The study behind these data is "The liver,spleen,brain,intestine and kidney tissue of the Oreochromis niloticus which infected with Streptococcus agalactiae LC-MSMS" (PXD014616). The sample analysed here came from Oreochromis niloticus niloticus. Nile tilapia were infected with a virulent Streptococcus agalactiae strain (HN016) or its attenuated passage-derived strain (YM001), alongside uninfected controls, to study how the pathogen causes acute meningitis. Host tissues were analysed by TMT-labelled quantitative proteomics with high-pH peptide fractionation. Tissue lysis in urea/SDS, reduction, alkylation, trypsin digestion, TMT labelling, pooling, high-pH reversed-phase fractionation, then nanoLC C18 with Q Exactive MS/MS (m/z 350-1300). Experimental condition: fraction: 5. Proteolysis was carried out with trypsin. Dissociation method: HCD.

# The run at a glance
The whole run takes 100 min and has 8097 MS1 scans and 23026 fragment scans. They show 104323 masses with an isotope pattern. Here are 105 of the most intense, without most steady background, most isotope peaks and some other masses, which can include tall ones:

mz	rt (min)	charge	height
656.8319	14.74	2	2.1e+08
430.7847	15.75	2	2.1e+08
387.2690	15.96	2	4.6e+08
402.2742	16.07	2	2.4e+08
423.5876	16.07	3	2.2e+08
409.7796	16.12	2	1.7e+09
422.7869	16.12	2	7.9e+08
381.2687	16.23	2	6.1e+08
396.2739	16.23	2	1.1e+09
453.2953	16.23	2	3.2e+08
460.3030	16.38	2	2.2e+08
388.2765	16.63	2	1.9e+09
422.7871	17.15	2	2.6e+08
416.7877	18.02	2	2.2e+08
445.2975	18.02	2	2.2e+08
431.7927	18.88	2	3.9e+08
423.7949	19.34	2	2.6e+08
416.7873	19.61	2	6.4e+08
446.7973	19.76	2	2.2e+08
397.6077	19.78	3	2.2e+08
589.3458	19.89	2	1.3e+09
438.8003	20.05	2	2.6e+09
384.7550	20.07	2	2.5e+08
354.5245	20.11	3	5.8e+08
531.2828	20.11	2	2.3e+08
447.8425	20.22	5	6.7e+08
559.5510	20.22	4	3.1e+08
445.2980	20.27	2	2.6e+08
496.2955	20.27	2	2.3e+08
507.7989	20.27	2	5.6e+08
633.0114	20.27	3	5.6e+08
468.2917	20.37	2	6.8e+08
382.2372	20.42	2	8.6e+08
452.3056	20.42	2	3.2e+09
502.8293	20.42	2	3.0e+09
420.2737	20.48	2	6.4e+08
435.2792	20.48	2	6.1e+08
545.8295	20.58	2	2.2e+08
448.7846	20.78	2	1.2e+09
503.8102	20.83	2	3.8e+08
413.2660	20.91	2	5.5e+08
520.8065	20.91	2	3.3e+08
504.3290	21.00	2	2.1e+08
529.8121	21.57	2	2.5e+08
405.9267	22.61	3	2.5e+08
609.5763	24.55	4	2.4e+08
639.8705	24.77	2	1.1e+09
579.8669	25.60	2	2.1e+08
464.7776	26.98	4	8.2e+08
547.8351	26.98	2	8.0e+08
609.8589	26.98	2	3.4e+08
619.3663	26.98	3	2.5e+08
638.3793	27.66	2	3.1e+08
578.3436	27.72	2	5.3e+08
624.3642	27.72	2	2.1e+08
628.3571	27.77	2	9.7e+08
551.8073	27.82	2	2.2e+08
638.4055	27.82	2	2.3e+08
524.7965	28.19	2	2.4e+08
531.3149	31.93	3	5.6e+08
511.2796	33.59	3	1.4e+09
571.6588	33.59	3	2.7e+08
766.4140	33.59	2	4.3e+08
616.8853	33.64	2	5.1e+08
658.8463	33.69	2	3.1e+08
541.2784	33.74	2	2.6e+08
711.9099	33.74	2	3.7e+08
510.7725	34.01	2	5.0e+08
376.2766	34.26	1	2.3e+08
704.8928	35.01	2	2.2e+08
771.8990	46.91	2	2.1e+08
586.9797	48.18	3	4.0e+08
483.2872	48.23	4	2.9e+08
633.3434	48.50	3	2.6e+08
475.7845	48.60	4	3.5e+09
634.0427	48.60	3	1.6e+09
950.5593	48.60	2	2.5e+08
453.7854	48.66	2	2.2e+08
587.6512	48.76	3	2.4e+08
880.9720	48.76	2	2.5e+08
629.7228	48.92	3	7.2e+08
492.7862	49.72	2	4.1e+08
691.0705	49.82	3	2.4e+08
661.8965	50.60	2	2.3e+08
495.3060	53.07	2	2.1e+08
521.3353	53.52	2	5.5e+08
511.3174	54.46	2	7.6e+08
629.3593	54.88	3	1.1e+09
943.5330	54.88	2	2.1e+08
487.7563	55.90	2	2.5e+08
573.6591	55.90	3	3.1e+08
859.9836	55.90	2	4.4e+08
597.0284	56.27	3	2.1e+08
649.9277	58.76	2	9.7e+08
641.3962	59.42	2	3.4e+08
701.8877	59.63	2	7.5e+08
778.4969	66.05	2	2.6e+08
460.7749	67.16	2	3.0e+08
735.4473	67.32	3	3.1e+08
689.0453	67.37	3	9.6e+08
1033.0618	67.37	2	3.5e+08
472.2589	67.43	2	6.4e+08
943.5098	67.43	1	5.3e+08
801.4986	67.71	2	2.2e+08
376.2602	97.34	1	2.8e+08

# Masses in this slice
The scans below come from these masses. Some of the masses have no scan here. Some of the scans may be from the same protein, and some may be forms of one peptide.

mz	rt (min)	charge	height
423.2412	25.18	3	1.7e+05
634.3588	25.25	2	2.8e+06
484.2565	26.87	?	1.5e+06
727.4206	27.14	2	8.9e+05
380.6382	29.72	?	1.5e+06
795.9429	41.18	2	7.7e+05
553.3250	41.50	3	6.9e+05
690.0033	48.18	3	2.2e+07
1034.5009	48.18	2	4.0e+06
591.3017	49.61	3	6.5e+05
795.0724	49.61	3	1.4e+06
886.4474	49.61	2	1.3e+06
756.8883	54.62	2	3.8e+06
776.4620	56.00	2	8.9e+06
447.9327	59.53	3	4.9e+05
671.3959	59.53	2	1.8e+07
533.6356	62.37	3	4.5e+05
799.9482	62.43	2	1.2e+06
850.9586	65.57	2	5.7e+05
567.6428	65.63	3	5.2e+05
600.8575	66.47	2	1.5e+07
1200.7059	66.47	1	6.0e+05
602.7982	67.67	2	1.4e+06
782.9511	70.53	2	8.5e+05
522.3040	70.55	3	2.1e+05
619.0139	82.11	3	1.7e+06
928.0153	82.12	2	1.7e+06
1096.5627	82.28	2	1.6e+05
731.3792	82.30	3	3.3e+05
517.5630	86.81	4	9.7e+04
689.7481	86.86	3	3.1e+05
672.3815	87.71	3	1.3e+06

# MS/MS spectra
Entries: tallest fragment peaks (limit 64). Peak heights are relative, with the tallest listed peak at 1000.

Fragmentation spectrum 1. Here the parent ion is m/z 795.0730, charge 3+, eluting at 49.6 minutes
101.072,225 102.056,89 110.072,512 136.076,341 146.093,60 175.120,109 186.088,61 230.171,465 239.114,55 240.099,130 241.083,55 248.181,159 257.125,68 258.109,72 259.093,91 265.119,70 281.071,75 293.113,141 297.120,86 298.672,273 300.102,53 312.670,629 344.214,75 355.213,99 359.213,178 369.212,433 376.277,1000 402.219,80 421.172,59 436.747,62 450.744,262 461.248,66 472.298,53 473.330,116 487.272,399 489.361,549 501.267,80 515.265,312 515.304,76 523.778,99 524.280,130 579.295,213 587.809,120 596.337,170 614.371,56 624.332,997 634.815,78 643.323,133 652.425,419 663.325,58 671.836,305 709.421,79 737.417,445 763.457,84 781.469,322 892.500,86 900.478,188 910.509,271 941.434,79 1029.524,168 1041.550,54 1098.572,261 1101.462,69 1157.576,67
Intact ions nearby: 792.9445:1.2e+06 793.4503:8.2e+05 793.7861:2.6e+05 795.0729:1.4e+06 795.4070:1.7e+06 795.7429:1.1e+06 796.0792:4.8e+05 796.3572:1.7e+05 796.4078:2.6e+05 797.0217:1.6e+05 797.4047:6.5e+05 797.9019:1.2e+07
Suggested sequence: (+229.16)-EQHIYEQQGMEEYIK(+229.16)
Estimated probability: 0.99
Not ruled out: n/a
Source protein: 5'-nucleotidase, cytosolic IA (NT5C1A, I3K2S8)
Annotation: 101.072 is imm Q, 102.056 is imm E, 110.072 is imm H, 136.076 is imm Y, 186.088 is int. QG, 230.171 is whole tag, 240.099 is int. EQ-H2O, 241.083 is int. EE-H2O, 257.125 is int. QQ, 258.109 is int. EQ, 259.093 is int. EE, 265.119 is int. YE-CO, 293.113 is int. YE, 312.670 is b3^2+, 359.213 is b1, 369.212 is b4^2+, 376.277 is y1, 421.172 is int. YEQ, 450.744 is b5^2+, 487.272 is b2, 489.361 is y2, 515.265 is b6^2+, 579.295 is b7^2+, 596.337 is a3, 624.332 is b3, 634.815 is b8-NH3^2+, 643.323 is b8^2+, 652.425 is y3, 663.325 is b9-NH3^2+, 671.836 is b9^2+, 709.421 is a4, 737.417 is b4, 763.457 is y4-H2O, 781.469 is y4, 892.500 is y5-H2O, 900.478 is b5, 910.509 is y5, 1029.524 is b6, 1041.550 is y6, 1098.572 is y7, 1157.576 is b7

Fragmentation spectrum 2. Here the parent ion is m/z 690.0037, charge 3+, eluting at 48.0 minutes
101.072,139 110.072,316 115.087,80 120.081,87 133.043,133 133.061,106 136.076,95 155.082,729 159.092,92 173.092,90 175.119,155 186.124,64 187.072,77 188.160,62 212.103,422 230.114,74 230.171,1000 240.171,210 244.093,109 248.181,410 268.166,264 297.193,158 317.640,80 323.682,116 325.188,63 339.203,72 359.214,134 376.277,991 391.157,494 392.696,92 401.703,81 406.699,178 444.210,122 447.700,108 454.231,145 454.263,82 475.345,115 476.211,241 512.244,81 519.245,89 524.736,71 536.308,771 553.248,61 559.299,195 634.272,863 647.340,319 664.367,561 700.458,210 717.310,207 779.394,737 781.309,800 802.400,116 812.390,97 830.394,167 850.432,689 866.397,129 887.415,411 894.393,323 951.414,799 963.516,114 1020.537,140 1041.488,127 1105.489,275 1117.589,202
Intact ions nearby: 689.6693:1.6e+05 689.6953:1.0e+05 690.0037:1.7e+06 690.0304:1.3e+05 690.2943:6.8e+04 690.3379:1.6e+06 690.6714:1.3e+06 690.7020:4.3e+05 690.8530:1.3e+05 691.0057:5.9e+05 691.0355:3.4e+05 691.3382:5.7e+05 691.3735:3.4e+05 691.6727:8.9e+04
Suggested sequence: (+229.16)-EC(+57.02)DM(+15.99)LGPGLADQC(+57.02)K(+229.16)
Estimated probability: 0.99
Not ruled out: n/a
Source protein: Prosaposin (PSAP, I3JUC5)
Annotation: 101.072 is imm Q, 133.043 is imm C(cam), 155.082 is int. GP, 187.072 is int. AD, 212.103 is int. GPG, 230.171 is whole tag, 244.093 is int. DQ, 268.166 is int. LGP, 325.188 is int. LGPG, 339.203 is int. PGLA, 359.214 is b1, 376.277 is y1, 454.231 is int. PGLAD, 519.245 is b2, 536.308 is y2, 559.299 is y8^2+, 634.272 is b3, 647.340 is y3-NH3, 664.367 is y3, 717.310 is b4-CH4SO, 779.394 is y4, 781.309 is b4, 830.394 is b5-CH4SO, 850.432 is y5, 866.397 is a5, 887.415 is b6-CH4SO, 894.393 is b5, 951.414 is b6, 963.516 is y6, 1020.537 is y7, 1041.488 is b8-CH4SO, 1105.489 is b8, 1117.589 is y8

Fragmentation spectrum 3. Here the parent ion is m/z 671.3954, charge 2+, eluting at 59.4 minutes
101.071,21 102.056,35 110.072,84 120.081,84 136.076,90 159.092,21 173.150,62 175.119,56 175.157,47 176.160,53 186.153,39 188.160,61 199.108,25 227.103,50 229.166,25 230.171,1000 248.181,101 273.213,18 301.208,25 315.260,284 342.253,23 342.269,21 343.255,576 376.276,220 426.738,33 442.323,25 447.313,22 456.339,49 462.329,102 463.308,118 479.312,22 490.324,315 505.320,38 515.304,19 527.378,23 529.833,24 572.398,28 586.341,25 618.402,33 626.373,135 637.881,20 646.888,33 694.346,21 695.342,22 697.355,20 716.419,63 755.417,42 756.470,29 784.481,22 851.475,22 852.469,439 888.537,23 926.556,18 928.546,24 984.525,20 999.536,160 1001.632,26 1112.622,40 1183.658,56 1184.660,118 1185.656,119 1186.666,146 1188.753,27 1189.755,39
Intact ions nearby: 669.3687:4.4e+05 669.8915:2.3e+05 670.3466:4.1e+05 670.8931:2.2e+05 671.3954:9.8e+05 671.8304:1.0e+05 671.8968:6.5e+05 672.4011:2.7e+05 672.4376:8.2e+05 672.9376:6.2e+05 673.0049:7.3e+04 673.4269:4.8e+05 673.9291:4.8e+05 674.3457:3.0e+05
Suggested sequence: (+229.16)-LFPEYSK(+229.16)
Estimated probability: 0.99
Not ruled out: n/a
Source protein: Carboxypeptidase (ctsa, A0A0F7R2W6)
Annotation: 102.056 is imm E, 120.081 is imm F, 136.076 is imm Y, 199.108 is int. PE-CO, 227.103 is int. PE, 230.171 is whole tag, 315.260 is a1, 343.255 is b1, 376.276 is y1, 426.738 is y5^2+, 462.329 is a2, 463.308 is y2, 490.324 is b2, 626.373 is y3, 716.419 is b4, 755.417 is y4, 852.469 is y5, 999.536 is y6

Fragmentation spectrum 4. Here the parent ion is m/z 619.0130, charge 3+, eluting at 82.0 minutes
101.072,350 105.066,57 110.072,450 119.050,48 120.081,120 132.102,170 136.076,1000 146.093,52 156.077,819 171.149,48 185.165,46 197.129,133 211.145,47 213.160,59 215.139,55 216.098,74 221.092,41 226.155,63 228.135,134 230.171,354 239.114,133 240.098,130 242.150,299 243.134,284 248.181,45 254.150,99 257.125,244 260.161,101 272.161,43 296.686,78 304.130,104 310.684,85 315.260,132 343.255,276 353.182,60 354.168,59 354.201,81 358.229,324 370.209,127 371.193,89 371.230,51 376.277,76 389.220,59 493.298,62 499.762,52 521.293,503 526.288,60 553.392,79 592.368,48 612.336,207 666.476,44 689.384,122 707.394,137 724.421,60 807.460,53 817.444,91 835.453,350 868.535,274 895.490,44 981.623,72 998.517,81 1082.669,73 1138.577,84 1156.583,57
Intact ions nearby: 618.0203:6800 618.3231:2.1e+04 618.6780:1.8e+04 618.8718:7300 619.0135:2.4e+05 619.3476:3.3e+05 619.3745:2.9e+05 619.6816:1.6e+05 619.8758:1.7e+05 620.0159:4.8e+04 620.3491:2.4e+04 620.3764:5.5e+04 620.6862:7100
Suggested sequence: (+229.16)-QYVSQYGTLVVQQL
Estimated probability: 0.99
Not ruled out: n/a
Source protein: Prosaposin (PSAP, I3JUC5)
Annotation: 101.072 is imm Q, 132.102 is y1, 136.076 is imm Y, 230.171 is whole tag, 242.150 is y2-H2O, 243.134 is y2-NH3, 254.150 is int. GTL-H2O, 260.161 is y2, 272.161 is int. GTL, 358.229 is b1, 370.209 is y3-H2O, 371.193 is y3-NH3, 371.230 is int. GTLV, 493.298 is a2, 521.293 is b2, 592.368 is a3, 689.384 is b4-H2O, 707.394 is b4, 807.460 is a5, 817.444 is b5-H2O, 835.453 is b5, 998.517 is b6, 1138.577 is b8-H2O, 1156.583 is b8

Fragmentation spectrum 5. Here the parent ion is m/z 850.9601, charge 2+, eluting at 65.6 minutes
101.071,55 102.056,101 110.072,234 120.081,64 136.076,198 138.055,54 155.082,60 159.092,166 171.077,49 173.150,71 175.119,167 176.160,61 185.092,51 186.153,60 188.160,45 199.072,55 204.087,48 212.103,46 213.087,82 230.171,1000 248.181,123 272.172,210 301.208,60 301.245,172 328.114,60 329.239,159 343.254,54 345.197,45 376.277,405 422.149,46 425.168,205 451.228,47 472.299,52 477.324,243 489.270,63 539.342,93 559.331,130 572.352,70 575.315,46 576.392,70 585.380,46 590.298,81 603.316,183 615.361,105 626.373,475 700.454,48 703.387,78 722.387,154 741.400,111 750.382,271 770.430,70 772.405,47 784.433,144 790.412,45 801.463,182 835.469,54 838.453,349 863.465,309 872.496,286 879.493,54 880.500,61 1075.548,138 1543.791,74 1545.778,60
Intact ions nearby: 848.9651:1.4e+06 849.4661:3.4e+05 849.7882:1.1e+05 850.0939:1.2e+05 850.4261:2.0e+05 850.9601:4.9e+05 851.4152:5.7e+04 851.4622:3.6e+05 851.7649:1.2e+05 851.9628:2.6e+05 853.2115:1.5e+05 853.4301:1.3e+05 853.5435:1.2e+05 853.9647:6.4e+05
Suggested sequence: (+229.16)-VC(+57.02)NFLPDSYK(+229.16)
Estimated probability: 0.99
Not ruled out: n/a
Source protein: Prosaposin (PSAP, I3JUC5)
Annotation: 120.081 is imm F, 136.076 is imm Y, 230.171 is whole tag, 301.245 is a1, 329.239 is b1, 376.277 is y1, 422.149 is int. C(+57.02)NF, 489.270 is b2, 539.342 is y2, 575.315 is a3, 603.316 is b3, 626.373 is y3, 722.387 is a4, 741.400 is y4, 750.382 is b4, 835.469 is a5, 838.453 is y5, 863.465 is b5, 1075.548 is b7
Likely also present: (+229.16)-LEISEAPPDDVSSVDSTVTK(+229.16) [z=3] - 472.299 is b2, 477.324 is y2, 576.392 is y3, 585.380 is b3, 801.463 is b5, 872.496 is b6

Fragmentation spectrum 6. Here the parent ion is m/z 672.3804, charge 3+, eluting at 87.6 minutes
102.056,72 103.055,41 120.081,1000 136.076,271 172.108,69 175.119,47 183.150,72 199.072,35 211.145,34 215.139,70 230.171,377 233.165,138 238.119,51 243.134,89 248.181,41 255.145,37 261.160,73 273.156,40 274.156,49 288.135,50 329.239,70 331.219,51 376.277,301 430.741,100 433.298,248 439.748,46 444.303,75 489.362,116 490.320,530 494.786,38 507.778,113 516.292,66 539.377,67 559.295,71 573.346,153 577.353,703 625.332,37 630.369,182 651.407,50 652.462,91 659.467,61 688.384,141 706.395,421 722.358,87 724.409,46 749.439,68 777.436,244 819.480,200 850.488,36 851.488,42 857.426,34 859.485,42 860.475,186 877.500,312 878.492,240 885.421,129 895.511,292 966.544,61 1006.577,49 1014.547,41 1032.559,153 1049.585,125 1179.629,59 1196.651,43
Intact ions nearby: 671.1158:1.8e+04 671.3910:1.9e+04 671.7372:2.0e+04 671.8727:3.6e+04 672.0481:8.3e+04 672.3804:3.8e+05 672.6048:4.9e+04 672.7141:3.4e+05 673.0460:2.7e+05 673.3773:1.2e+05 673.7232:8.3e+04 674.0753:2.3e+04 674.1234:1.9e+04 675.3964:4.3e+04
Suggested sequence: (+229.16)-VDDYYPILM(+15.99)GIIK(+229.16) via the M+1 peak
Estimated probability: 0.80
Not ruled out: (+229.16)-VDDYYP(+15.99)ILMGIIK(+229.16) via the M+1 peak, probability 0.05
Source protein: Prosaposin (PSAP, I3JUC5)
Annotation, assuming the first: 136.076 is imm Y, 230.171 is whole tag, 329.239 is b1, 376.277 is y1, 489.362 is y2, 559.295 is b3, 659.467 is y4, 722.358 is b4, 777.436 is y11-NH3^2+, 857.426 is a5, 885.421 is b5

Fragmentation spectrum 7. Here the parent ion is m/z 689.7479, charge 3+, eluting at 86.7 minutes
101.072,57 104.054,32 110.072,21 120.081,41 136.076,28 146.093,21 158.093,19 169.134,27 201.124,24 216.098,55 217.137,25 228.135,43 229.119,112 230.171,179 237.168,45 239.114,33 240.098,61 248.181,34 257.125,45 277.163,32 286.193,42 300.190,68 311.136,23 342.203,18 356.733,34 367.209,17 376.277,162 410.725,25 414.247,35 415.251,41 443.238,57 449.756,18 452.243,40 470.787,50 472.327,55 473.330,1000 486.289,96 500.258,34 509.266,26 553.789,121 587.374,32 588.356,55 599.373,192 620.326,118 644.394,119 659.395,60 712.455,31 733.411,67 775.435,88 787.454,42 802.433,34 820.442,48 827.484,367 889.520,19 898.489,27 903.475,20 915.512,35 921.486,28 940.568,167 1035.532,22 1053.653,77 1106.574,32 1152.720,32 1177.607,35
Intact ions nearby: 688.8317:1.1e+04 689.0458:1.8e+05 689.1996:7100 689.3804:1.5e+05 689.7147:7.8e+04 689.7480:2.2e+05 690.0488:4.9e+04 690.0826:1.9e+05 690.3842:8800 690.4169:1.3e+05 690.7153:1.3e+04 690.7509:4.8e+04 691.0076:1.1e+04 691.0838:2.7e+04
Suggested sequence: (+229.16)-GQAIIDLLVQQADPK(+229.16)
Estimated probability: 0.99
Not ruled out: n/a
Source protein: Prosaposin (PSAP, I3JUC5)
Annotation: 101.072 is imm Q, 201.124 is int. ID-CO, 228.135 is int. VQ, 229.119 is int. ID, 230.171 is whole tag, 237.168 is y2^2+, 257.125 is int. QQ, 342.203 is int. IID, 376.277 is y1, 415.251 is b2, 473.330 is y2, 486.289 is b3, 588.356 is y3, 599.373 is b4, 659.395 is y4, 712.455 is b5, 787.454 is y5, 827.484 is b6, 898.489 is y6-NH3, 915.512 is y6, 940.568 is b7, 1053.653 is b8, 1152.720 is b9

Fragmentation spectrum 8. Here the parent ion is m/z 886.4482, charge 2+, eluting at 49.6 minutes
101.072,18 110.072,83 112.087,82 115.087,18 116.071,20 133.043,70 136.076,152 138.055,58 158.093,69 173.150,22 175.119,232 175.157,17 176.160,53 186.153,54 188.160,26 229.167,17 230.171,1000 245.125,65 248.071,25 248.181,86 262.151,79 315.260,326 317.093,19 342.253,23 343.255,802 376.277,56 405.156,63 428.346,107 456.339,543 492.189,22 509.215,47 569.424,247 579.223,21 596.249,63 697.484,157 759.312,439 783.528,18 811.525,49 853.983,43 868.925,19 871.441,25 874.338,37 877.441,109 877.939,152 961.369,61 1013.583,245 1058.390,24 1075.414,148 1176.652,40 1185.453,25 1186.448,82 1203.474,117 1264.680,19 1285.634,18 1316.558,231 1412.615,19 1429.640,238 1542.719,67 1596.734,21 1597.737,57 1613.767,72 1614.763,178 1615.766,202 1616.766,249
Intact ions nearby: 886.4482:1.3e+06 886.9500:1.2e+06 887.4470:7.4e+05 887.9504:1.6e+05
Suggested sequence: (+229.16)-LILQNSDYSSC(+57.02)SR
Estimated probability: 0.99
Not ruled out: n/a
Source protein: Plakophilin 3 (PKP3, I3J668)
Annotation: 101.072 is imm Q, 112.087 is imm R-NH3, 133.043 is imm C(cam), 136.076 is imm Y, 158.093 is y1-NH3, 175.119 is y1, 230.171 is whole tag, 245.125 is y2-NH3, 248.071 is int. SC(+57.02), 262.151 is y2, 315.260 is a1, 343.255 is b1, 405.156 is y3-NH3, 428.346 is a2, 456.339 is b2, 492.189 is y4-NH3, 509.215 is y4, 569.424 is b3, 579.223 is y5-NH3, 596.249 is y5, 697.484 is b4, 759.312 is y6, 783.528 is a5, 811.525 is b5, 874.338 is y7, 877.441 is p-H2O^2+, 877.939 is p-NH3^2+, 961.369 is y8, 1013.583 is b7, 1058.390 is y9-NH3, 1075.414 is y9, 1176.652 is b8, 1185.453 is y10-H2O, 1186.448 is y10-NH3, 1203.474 is y10, 1316.558 is y11, 1412.615 is y12-NH3, 1429.640 is y12

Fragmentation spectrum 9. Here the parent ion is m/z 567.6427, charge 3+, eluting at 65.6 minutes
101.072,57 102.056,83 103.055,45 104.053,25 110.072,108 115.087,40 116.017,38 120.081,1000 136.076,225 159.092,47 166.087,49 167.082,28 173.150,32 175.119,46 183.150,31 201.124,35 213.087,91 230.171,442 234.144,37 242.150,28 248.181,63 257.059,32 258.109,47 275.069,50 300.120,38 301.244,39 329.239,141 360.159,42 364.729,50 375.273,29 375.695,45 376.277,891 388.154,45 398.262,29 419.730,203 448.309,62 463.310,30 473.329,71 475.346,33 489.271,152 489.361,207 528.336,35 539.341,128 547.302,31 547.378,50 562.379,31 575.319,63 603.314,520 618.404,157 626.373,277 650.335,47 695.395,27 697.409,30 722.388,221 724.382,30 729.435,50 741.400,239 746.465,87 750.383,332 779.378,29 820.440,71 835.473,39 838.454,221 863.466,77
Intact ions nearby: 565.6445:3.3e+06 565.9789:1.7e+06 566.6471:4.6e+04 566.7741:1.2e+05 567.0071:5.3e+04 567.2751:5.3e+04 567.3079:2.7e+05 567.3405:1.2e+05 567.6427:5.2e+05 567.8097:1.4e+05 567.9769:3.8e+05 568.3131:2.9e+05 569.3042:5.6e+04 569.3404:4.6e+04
Same neutral mass as scan 5, at another charge and at about the same time. Shared peaks include that scan's b3, b4, b5, y1, y2, y3, y4 and y5.
Suggested sequence: (+229.16)-VC(+57.02)NFLPDSYK(+229.16)
Estimated probability: 0.99
Not ruled out: n/a
Source protein: Prosaposin (PSAP, I3JUC5)
Annotation: 120.081 is imm F, 136.076 is imm Y, 213.087 is int. PD, 230.171 is whole tag, 300.120 is int. PDS, 301.244 is a1, 329.239 is b1, 376.277 is y1, 419.730 is y5^2+, 489.271 is b2, 539.341 is y2, 575.319 is a3, 603.314 is b3, 626.373 is y3, 722.388 is a4, 741.400 is y4, 750.383 is b4, 820.440 is y5-H2O, 835.473 is a5, 838.454 is y5, 863.466 is b5

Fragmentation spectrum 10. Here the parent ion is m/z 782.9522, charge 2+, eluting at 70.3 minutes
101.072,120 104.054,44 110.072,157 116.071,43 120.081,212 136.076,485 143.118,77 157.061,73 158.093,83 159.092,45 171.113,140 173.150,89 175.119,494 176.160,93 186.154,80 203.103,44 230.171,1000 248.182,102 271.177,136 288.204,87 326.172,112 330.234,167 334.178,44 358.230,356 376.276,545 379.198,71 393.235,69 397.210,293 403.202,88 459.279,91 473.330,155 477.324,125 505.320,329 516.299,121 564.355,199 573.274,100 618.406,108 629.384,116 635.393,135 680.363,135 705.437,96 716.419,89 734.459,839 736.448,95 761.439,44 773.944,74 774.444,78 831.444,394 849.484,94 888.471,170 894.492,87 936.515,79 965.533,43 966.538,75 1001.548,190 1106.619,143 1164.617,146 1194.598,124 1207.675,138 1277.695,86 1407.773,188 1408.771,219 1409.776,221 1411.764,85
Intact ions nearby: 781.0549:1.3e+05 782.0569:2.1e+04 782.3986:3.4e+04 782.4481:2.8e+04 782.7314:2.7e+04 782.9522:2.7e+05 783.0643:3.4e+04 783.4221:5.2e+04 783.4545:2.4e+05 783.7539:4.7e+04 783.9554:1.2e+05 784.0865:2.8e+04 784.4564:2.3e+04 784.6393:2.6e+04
Suggested sequence: (+229.16)-QTGLSN(+0.98)GLYLLR
Estimated probability: 0.99
Not ruled out: n/a
Source protein: Tyrosine-protein kinase (SYK, I3JZ29)
Annotation: 101.072 is imm Q, 136.076 is imm Y, 143.118 is int. GL-CO, 158.093 is y1-NH3, 171.113 is int. GL, 175.119 is y1, 230.171 is whole tag, 271.177 is y2-NH3, 288.204 is y2, 330.234 is a1, 334.178 is int. GLY, 358.230 is b1, 459.279 is b2, 516.299 is b3, 564.355 is y4, 629.384 is b4, 716.419 is b5, 734.459 is y6, 773.944 is p-H2O^2+, 774.444 is p-NH3^2+, 831.444 is b6, 849.484 is y7, 888.471 is b7, 936.515 is y8, 1001.548 is b8, 1106.619 is y10, 1164.617 is b9, 1207.675 is y11, 1277.695 is b10

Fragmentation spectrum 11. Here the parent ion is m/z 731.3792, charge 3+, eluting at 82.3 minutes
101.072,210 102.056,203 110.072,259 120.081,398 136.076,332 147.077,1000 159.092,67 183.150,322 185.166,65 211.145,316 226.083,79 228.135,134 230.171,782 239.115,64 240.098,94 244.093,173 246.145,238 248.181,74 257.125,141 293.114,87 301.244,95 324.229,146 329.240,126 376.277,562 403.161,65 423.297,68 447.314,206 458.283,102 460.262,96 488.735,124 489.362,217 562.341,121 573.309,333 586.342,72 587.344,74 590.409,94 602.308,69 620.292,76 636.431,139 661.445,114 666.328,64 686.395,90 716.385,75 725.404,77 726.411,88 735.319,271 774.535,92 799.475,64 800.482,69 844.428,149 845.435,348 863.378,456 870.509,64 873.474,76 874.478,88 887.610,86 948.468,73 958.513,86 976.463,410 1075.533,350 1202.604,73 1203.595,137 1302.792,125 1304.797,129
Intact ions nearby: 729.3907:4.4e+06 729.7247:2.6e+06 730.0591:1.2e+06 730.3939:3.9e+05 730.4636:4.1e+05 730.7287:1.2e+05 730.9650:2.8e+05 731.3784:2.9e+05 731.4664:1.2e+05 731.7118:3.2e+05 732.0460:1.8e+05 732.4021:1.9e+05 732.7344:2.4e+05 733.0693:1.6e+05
Suggested sequence: (+229.16)-TEC(+57.02)DQLVQQYEPILVQ
Estimated probability: 0.99
Not ruled out: n/a
Source protein: Prosaposin (PSAP, I3JUC5)
Annotation: 101.072 is imm Q, 102.056 is imm E, 136.076 is imm Y, 147.077 is y1, 228.135 is y2-H2O, 230.171 is whole tag, 246.145 is y2, 324.229 is int. PIL, 423.297 is int. PILV, 460.262 is b2, 620.292 is b3, 735.319 is b4, 863.378 is b5, 948.468 is a6, 976.463 is b6, 1075.533 is b7, 1203.595 is b8

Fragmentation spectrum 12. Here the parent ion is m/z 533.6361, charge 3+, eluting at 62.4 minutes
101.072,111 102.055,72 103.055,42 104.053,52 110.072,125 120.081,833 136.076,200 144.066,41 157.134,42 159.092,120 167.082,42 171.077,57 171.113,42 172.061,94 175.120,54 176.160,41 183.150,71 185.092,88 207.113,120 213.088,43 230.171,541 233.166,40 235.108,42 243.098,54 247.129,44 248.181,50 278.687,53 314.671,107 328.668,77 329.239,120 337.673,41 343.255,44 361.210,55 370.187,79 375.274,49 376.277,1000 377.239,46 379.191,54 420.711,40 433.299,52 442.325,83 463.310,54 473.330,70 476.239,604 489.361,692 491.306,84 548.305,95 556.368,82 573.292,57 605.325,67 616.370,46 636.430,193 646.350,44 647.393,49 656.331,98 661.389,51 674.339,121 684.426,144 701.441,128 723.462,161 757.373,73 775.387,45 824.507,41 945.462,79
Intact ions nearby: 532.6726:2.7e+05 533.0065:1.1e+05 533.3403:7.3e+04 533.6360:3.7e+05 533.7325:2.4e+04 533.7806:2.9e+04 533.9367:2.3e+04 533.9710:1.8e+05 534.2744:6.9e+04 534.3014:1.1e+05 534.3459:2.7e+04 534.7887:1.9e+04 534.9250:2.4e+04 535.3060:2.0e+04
Suggested sequence: (+229.16)-MDPTTTSFLK(+229.16)
Estimated probability: 0.99
Not ruled out: n/a
Source protein: Protein NDRG2 (NDRG2, A0A669BY67)
Annotation: 104.053 is imm M, 120.081 is imm F, 185.092 is int. DP-CO, 207.113 is int. SF-CO, 213.088 is int. DP, 230.171 is whole tag, 235.108 is int. SF, 361.210 is b1, 376.277 is y1, 476.239 is b2, 489.361 is y2, 573.292 is b3, 636.430 is y3, 656.331 is b4-H2O, 674.339 is b4, 723.462 is y4, 757.373 is b5-H2O, 775.387 is b5, 824.507 is y5, 945.462 is b7-H2O

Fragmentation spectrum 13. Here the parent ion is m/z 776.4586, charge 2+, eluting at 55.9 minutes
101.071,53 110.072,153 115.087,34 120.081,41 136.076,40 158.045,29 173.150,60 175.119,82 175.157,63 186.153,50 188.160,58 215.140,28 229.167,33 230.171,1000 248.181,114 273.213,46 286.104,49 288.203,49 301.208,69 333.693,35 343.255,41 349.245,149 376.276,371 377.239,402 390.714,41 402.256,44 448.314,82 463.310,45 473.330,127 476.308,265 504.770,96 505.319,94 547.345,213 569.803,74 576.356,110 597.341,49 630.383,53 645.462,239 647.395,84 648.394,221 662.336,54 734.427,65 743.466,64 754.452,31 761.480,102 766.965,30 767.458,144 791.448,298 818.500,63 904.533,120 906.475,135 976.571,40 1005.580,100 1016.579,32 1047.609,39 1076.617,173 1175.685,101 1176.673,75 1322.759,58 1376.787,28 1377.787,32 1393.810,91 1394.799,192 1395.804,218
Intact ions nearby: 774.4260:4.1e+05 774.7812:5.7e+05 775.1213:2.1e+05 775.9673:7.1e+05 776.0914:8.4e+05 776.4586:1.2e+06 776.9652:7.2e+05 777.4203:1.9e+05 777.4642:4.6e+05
Suggested sequence: (+229.16)-FVATIGSAAEK(+229.16)
Estimated probability: 0.90
Not ruled out: n/a
Source protein: Tyrosine-protein kinase (SYK, I3JZ29)
Annotation: 120.081 is imm F, 215.140 is int. TI, 230.171 is whole tag, 349.245 is a1, 376.276 is y1, 377.239 is b1, 448.314 is a2, 476.308 is b2, 505.319 is y2, 547.345 is b3, 576.356 is y3, 630.383 is b4-H2O, 647.395 is y4, 648.394 is b4, 734.427 is y5, 743.466 is b5-H2O, 761.480 is b5, 767.458 is p-H2O^2+, 791.448 is y6, 818.500 is b6, 904.533 is y7, 976.571 is b8, 1005.580 is y8, 1047.609 is b9, 1076.617 is y9, 1175.685 is y10

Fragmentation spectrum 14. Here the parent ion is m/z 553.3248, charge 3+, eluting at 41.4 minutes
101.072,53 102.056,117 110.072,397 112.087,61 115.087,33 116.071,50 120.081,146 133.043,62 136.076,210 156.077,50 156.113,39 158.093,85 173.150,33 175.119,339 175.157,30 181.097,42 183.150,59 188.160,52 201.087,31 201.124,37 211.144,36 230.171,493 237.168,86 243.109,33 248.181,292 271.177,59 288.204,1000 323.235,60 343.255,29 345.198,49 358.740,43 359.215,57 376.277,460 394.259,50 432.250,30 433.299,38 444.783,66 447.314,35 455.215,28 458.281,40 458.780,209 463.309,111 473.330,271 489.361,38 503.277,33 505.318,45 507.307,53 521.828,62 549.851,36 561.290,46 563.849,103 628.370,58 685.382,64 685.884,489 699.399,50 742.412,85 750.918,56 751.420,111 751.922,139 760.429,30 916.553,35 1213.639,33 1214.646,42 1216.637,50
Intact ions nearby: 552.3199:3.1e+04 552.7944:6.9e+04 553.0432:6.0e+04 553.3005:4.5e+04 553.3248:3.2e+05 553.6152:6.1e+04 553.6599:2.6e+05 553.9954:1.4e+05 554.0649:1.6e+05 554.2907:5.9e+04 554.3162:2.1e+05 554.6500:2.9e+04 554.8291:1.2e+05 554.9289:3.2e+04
Suggested sequence: (+229.16)-EK(+229.16)AEPLEDLR
Estimated probability: 0.99
Not ruled out: n/a
Source protein: Marker of proliferation Ki-67 (mki67, I3KVD4)
Annotation: 102.056 is imm E, 112.087 is imm R-NH3, 158.093 is y1-NH3, 175.119 is y1, 230.171 is whole tag, 271.177 is y2-NH3, 288.204 is y2, 358.740 is b2^2+, 359.215 is b1, 394.259 is b3^2+, 455.215 is int. PLED, 458.780 is b4^2+, 507.307 is b5^2+, 563.849 is b6^2+, 628.370 is b7^2+, 685.884 is b8^2+, 742.412 is y6, 916.553 is b4

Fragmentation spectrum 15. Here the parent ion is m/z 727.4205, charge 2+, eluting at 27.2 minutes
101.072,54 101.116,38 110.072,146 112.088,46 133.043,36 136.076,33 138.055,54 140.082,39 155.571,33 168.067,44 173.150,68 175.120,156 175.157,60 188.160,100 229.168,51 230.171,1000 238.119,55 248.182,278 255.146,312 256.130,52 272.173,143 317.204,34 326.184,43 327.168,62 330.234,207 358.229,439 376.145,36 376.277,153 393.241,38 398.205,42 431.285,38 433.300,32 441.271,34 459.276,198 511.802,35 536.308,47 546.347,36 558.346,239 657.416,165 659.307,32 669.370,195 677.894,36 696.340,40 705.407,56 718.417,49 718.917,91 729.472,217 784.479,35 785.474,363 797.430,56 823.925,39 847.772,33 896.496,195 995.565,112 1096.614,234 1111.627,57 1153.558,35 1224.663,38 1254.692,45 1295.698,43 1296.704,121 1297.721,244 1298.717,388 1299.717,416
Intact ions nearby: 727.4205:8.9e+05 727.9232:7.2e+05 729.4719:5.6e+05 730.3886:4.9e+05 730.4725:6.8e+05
Suggested sequence: (+229.16)-QTVVQPTGAAPR
Estimated probability: 0.99
Not ruled out: n/a
Source protein: Marker of proliferation Ki-67 (mki67, I3KVD4)
Annotation: 101.072 is imm Q, 112.088 is imm R-NH3, 175.120 is y1, 230.171 is whole tag, 238.119 is int. PTG-H2O, 255.146 is y2-NH3, 256.130 is int. PTG, 272.173 is y2, 326.184 is y3-NH3, 327.168 is int. QPT, 330.234 is a1, 358.229 is b1, 398.205 is int. PTGAA, 431.285 is a2, 441.271 is b2-H2O, 459.276 is b2, 558.346 is b3, 657.416 is b4, 669.370 is y7, 718.417 is p-H2O^2+, 785.474 is b5, 797.430 is y8, 896.496 is y9, 995.565 is y10, 1096.614 is y11, 1111.627 is b9

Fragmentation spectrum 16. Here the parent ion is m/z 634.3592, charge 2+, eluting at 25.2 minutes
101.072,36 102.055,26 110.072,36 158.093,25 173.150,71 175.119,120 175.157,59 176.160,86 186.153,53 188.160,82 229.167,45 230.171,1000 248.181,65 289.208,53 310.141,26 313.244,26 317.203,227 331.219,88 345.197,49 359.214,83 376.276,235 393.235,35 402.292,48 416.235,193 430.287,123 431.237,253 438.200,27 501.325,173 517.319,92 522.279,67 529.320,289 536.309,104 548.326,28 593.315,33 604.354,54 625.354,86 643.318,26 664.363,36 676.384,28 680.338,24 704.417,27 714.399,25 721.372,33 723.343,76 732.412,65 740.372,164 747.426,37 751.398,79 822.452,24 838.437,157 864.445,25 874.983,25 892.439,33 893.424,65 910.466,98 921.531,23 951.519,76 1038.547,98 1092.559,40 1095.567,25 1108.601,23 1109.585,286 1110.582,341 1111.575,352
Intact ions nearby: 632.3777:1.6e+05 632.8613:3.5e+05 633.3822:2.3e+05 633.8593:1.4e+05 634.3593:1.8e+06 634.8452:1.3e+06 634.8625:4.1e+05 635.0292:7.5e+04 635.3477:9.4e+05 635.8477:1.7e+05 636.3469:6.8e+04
Suggested sequence: (+229.16)-SLSSQC(+57.02)K(+229.16)
Estimated probability: 0.99
Not ruled out: n/a
Source protein: Prosaposin (PSAP, I3JUC5)
Annotation: 101.072 is imm Q, 230.171 is whole tag, 289.208 is a1, 317.203 is b1, 376.276 is y1, 402.292 is a2, 430.287 is b2, 517.319 is b3, 536.309 is y2, 604.354 is b4, 625.354 is p-H2O^2+, 664.363 is y3, 704.417 is a5, 714.399 is b5-H2O, 732.412 is b5, 751.398 is y4, 838.437 is y5, 864.445 is a6, 892.439 is b6, 951.519 is y6

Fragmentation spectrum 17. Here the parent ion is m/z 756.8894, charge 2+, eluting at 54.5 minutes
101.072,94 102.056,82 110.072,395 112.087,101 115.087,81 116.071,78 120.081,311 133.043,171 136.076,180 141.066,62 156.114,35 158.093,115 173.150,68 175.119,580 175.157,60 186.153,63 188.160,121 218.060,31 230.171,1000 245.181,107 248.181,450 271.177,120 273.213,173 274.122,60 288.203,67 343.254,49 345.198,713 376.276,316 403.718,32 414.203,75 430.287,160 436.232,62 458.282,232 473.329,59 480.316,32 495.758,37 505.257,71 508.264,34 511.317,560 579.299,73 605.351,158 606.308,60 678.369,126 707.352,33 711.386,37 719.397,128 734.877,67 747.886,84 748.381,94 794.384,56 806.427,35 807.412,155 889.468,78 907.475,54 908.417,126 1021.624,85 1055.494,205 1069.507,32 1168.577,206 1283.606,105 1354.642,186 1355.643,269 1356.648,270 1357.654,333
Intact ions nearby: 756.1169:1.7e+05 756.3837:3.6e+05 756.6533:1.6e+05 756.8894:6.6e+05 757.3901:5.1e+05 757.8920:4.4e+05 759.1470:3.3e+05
Suggested sequence: (+229.16)-DIFNSTTGC(+57.02)LR
Estimated probability: 0.99
Not ruled out: n/a
Source protein: Plakophilin 3 (PKP3, I3J668)
Annotation: 112.087 is imm R-NH3, 120.081 is imm F, 133.043 is imm C(cam), 158.093 is y1-NH3, 175.119 is y1, 230.171 is whole tag, 271.177 is y2-NH3, 288.203 is y2, 345.198 is b1, 430.287 is a2, 458.282 is b2, 505.257 is y4, 605.351 is b3, 606.308 is y5, 707.352 is y6, 719.397 is b4, 747.886 is p-H2O^2+, 748.381 is p-NH3^2+, 794.384 is y7, 806.427 is b5, 889.468 is b6-H2O, 907.475 is b6, 1055.494 is y9, 1168.577 is y10

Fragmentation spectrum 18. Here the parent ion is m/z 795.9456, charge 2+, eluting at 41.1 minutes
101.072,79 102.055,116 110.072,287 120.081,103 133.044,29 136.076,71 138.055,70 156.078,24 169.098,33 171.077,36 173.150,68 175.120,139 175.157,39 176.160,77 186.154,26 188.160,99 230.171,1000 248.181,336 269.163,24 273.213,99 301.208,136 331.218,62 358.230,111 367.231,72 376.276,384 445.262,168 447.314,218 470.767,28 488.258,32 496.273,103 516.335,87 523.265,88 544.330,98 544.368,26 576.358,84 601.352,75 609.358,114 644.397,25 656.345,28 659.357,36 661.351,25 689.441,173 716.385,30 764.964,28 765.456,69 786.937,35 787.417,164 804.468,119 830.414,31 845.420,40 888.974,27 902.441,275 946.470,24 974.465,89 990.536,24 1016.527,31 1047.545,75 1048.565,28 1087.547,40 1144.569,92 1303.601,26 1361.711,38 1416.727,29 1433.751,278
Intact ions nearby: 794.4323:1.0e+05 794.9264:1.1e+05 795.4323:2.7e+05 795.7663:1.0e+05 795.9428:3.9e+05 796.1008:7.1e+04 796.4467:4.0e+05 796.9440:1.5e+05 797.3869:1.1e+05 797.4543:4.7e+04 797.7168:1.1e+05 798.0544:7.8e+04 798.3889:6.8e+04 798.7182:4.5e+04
Suggested sequence: (+229.16)-AGSVGADDIEAK(+229.16)
Estimated probability: 0.99
Not ruled out: n/a
Source protein: SAP domain-containing ribonucleoprotein (sarnp, I3KI63)
Annotation: 102.055 is imm E, 230.171 is whole tag, 273.213 is a1, 301.208 is b1, 358.230 is b2, 376.276 is y1, 445.262 is b3, 447.314 is y2, 516.335 is a4, 544.330 is b4, 576.358 is y3, 601.352 is b5, 689.441 is y4, 786.937 is p-H2O^2+, 787.417 is b7, 804.468 is y5, 902.441 is b8, 990.536 is y7, 1047.545 is y8, 1144.569 is b10

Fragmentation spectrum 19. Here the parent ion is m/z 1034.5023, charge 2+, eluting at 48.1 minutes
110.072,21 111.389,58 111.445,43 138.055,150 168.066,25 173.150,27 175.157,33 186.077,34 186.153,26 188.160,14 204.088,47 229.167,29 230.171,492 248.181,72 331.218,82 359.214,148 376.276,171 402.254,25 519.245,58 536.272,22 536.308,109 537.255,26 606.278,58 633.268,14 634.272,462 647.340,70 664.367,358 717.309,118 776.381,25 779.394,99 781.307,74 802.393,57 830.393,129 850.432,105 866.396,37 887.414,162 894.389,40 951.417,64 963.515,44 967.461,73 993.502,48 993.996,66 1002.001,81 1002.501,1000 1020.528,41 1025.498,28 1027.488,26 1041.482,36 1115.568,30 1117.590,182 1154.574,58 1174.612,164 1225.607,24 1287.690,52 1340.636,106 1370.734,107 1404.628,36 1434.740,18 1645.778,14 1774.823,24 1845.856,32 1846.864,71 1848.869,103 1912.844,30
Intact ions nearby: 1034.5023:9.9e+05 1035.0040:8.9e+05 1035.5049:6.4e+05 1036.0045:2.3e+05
Same neutral mass as scan 2, at another charge and at about the same time. Shared peaks include scan 2's y1, y2, y3, y4, y5, y6, y7 and y8.
Suggested sequence: (+229.16)-EC(+57.02)DM(+15.99)LGPGLADQC(+57.02)K(+229.16)
Estimated probability: 0.99
Not ruled out: n/a
Source protein: Prosaposin (PSAP, I3JUC5)
Annotation: 230.171 is whole tag, 331.218 is a1, 359.214 is b1, 376.276 is y1, 519.245 is b2, 536.308 is y2, 606.278 is a3, 634.272 is b3, 647.340 is y3-NH3, 664.367 is y3, 717.309 is b4-CH4SO, 779.394 is y4, 781.307 is b4, 830.393 is b5-CH4SO, 850.432 is y5, 866.396 is a5, 887.414 is b6-CH4SO, 894.389 is b5, 951.417 is b6, 963.515 is y6, 1002.501 is p-CH4SO^2+, 1020.528 is y7, 1025.498 is p-H2O^2+, 1117.590 is y8, 1154.574 is b9-CH4SO, 1174.612 is y9, 1225.607 is b10-CH4SO, 1287.690 is y10, 1340.636 is b11-CH4SO, 1370.734 is y11-CH4SO, 1404.628 is b11, 1434.740 is y11

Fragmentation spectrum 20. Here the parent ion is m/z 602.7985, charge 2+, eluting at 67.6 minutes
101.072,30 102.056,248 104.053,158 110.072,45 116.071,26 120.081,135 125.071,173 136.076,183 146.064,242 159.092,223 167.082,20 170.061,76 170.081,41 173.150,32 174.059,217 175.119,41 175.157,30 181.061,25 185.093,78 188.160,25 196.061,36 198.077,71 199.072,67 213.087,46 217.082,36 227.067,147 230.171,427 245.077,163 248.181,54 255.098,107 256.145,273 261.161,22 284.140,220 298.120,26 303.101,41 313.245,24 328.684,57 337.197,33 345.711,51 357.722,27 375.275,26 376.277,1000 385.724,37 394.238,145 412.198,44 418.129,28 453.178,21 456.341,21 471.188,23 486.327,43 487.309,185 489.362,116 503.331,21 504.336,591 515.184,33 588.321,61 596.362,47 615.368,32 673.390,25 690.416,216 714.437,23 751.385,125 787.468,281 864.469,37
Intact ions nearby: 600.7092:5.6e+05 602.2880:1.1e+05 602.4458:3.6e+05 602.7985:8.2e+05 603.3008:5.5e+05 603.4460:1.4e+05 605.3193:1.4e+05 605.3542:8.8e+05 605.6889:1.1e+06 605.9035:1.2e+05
Suggested sequence: (+42.01)-MEDPWQK(+229.16)
Estimated probability: 0.99
Not ruled out: n/a
Source protein: Inositol-1-monophosphatase (IMPA1, I3JGL5)
Annotation: 101.072 is imm Q, 102.056 is imm E, 104.053 is imm M, 146.064 is a1, 159.092 is imm W, 174.059 is b1, 185.093 is int. DP-CO, 213.087 is int. DP, 217.082 is int. ED-CO, 227.067 is int. ED-H2O, 230.171 is whole tag, 245.077 is int. ED, 256.145 is int. PW-CO, 284.140 is int. PW, 303.101 is b2, 376.277 is y1, 385.724 is y4-NH3^2+, 394.238 is y4^2+, 412.198 is int. PWQ, 418.129 is b3, 486.327 is y2-H2O, 487.309 is y2-NH3, 504.336 is y2, 515.184 is b4, 673.390 is y3-NH3, 690.416 is y3, 787.468 is y4

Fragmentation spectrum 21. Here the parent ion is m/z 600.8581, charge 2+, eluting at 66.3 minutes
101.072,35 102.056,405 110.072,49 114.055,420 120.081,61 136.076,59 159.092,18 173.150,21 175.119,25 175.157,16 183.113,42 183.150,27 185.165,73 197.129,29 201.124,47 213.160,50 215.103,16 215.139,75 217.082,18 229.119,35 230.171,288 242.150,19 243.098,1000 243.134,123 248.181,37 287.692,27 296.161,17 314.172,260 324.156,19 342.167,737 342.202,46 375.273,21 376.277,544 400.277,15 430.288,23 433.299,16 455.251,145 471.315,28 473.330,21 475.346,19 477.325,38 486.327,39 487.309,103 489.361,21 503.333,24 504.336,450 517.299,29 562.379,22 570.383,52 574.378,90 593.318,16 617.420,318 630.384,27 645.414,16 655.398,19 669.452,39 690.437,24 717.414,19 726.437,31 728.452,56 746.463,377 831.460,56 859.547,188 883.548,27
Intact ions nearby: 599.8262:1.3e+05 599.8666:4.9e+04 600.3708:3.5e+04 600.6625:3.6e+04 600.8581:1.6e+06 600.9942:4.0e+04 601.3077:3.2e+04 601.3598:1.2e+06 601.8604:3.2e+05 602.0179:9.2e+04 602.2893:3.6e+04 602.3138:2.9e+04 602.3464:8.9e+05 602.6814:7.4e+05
Suggested sequence: (+42.01)-AEVIELQK(+229.16)
Estimated probability: 0.99
Not ruled out: n/a
Source protein: SAP domain-containing ribonucleoprotein (sarnp, I3KI63)
Annotation: 101.072 is imm Q, 102.056 is imm E, 114.055 is b1, 185.165 is int. VI-CO, 201.124 is int. EV-CO, 213.160 is int. VI, 215.103 is a2, 215.139 is int. IE-CO, 229.119 is int. EV, 230.171 is whole tag, 242.150 is int. LQ, 243.098 is b2, 243.134 is int. IE, 314.172 is a3, 324.156 is b3-H2O, 342.167 is b3, 342.202 is int. EVI, 376.277 is y1, 455.251 is b4, 486.327 is y2-H2O, 487.309 is y2-NH3, 504.336 is y2, 617.420 is y3, 728.452 is y4-H2O, 746.463 is y4, 859.547 is y5

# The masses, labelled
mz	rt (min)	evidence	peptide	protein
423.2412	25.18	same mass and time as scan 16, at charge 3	(+229.16)-SLSSQC(+57.02)K(+229.16)	PSAP
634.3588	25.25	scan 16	(+229.16)-SLSSQC(+57.02)K(+229.16)	PSAP
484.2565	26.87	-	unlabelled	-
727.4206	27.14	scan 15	(+229.16)-QTVVQPTGAAPR	mki67
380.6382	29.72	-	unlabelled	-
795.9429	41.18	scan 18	(+229.16)-AGSVGADDIEAK(+229.16)	sarnp
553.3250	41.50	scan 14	(+229.16)-EK(+229.16)AEPLEDLR	mki67
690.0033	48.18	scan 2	(+229.16)-EC(+57.02)DM(+15.99)LGPGLADQC(+57.02)K(+229.16)	PSAP
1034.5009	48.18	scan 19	(+229.16)-EC(+57.02)DM(+15.99)LGPGLADQC(+57.02)K(+229.16)	PSAP
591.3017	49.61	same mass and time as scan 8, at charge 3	(+229.16)-LILQNSDYSSC(+57.02)SR	PKP3
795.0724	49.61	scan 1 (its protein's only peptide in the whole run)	(+229.16)-EQHIYEQQGMEEYIK(+229.16)	NT5C1A (rests on one peptide)
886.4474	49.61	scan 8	(+229.16)-LILQNSDYSSC(+57.02)SR	PKP3
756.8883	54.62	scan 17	(+229.16)-DIFNSTTGC(+57.02)LR	PKP3
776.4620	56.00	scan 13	(+229.16)-FVATIGSAAEK(+229.16)	SYK
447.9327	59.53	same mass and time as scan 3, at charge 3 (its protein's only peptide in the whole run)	(+229.16)-LFPEYSK(+229.16)	ctsa (rests on one peptide)
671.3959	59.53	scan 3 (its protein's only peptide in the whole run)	(+229.16)-LFPEYSK(+229.16)	ctsa (rests on one peptide)
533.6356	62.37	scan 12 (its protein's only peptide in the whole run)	(+229.16)-MDPTTTSFLK(+229.16)	NDRG2 (rests on one peptide)
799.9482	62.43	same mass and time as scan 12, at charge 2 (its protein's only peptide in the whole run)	(+229.16)-MDPTTTSFLK(+229.16)	NDRG2 (rests on one peptide)
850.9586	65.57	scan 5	(+229.16)-VC(+57.02)NFLPDSYK(+229.16)	PSAP
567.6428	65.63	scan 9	(+229.16)-VC(+57.02)NFLPDSYK(+229.16)	PSAP
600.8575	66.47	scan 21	(+42.01)-AEVIELQK(+229.16)	sarnp
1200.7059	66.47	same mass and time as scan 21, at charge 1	(+42.01)-AEVIELQK(+229.16)	sarnp
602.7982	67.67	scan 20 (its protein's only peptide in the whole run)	(+42.01)-MEDPWQK(+229.16)	IMPA1 (rests on one peptide)
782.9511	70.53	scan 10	(+229.16)-QTGLSN(+0.98)GLYLLR	SYK
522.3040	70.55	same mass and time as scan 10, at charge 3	(+229.16)-QTGLSN(+0.98)GLYLLR	SYK
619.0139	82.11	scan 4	(+229.16)-QYVSQYGTLVVQQL	PSAP
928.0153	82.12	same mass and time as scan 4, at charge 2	(+229.16)-QYVSQYGTLVVQQL	PSAP
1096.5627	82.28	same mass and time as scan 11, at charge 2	(+229.16)-TEC(+57.02)DQLVQQYEPILVQ	PSAP
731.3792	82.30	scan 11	(+229.16)-TEC(+57.02)DQLVQQYEPILVQ	PSAP
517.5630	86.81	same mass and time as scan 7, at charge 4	(+229.16)-GQAIIDLLVQQADPK(+229.16)	PSAP
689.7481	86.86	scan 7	(+229.16)-GQAIIDLLVQQADPK(+229.16)	PSAP
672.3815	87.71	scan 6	(+229.16)-VDDYYPILM(+15.99)GIIK(+229.16) via the M+1 peak (site uncertain)	PSAP

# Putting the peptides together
- Scans 2, 4, 5, 6, 7, 9, 11, 16 and 19: 7 peptides of Prosaposin (PSAP, I3JUC5). These scans cover residues 108-120, 232-259, 368-374, 381-395 and 456-481 of its 541 residues.
- Scans 8 and 17: 2 peptides of Plakophilin 3 (PKP3, I3J668). These scans cover residues 417-427 and 545-557 of its 727 residues.
- Scans 10 and 13: 2 peptides of Tyrosine-protein kinase (SYK, I3JZ29). These scans cover residues 26-37 and 276-286 of its 615 residues.
- Scans 14 and 15: 2 peptides of Marker of proliferation Ki-67 (mki67, I3KVD4). These scans cover residues 745-756 and 981-990 of its 1874 residues.
- Scans 18 and 21: 2 peptides of SAP domain-containing ribonucleoprotein (sarnp, I3KI63). These scans cover residues 2-9 and 188-199 of its 210 residues.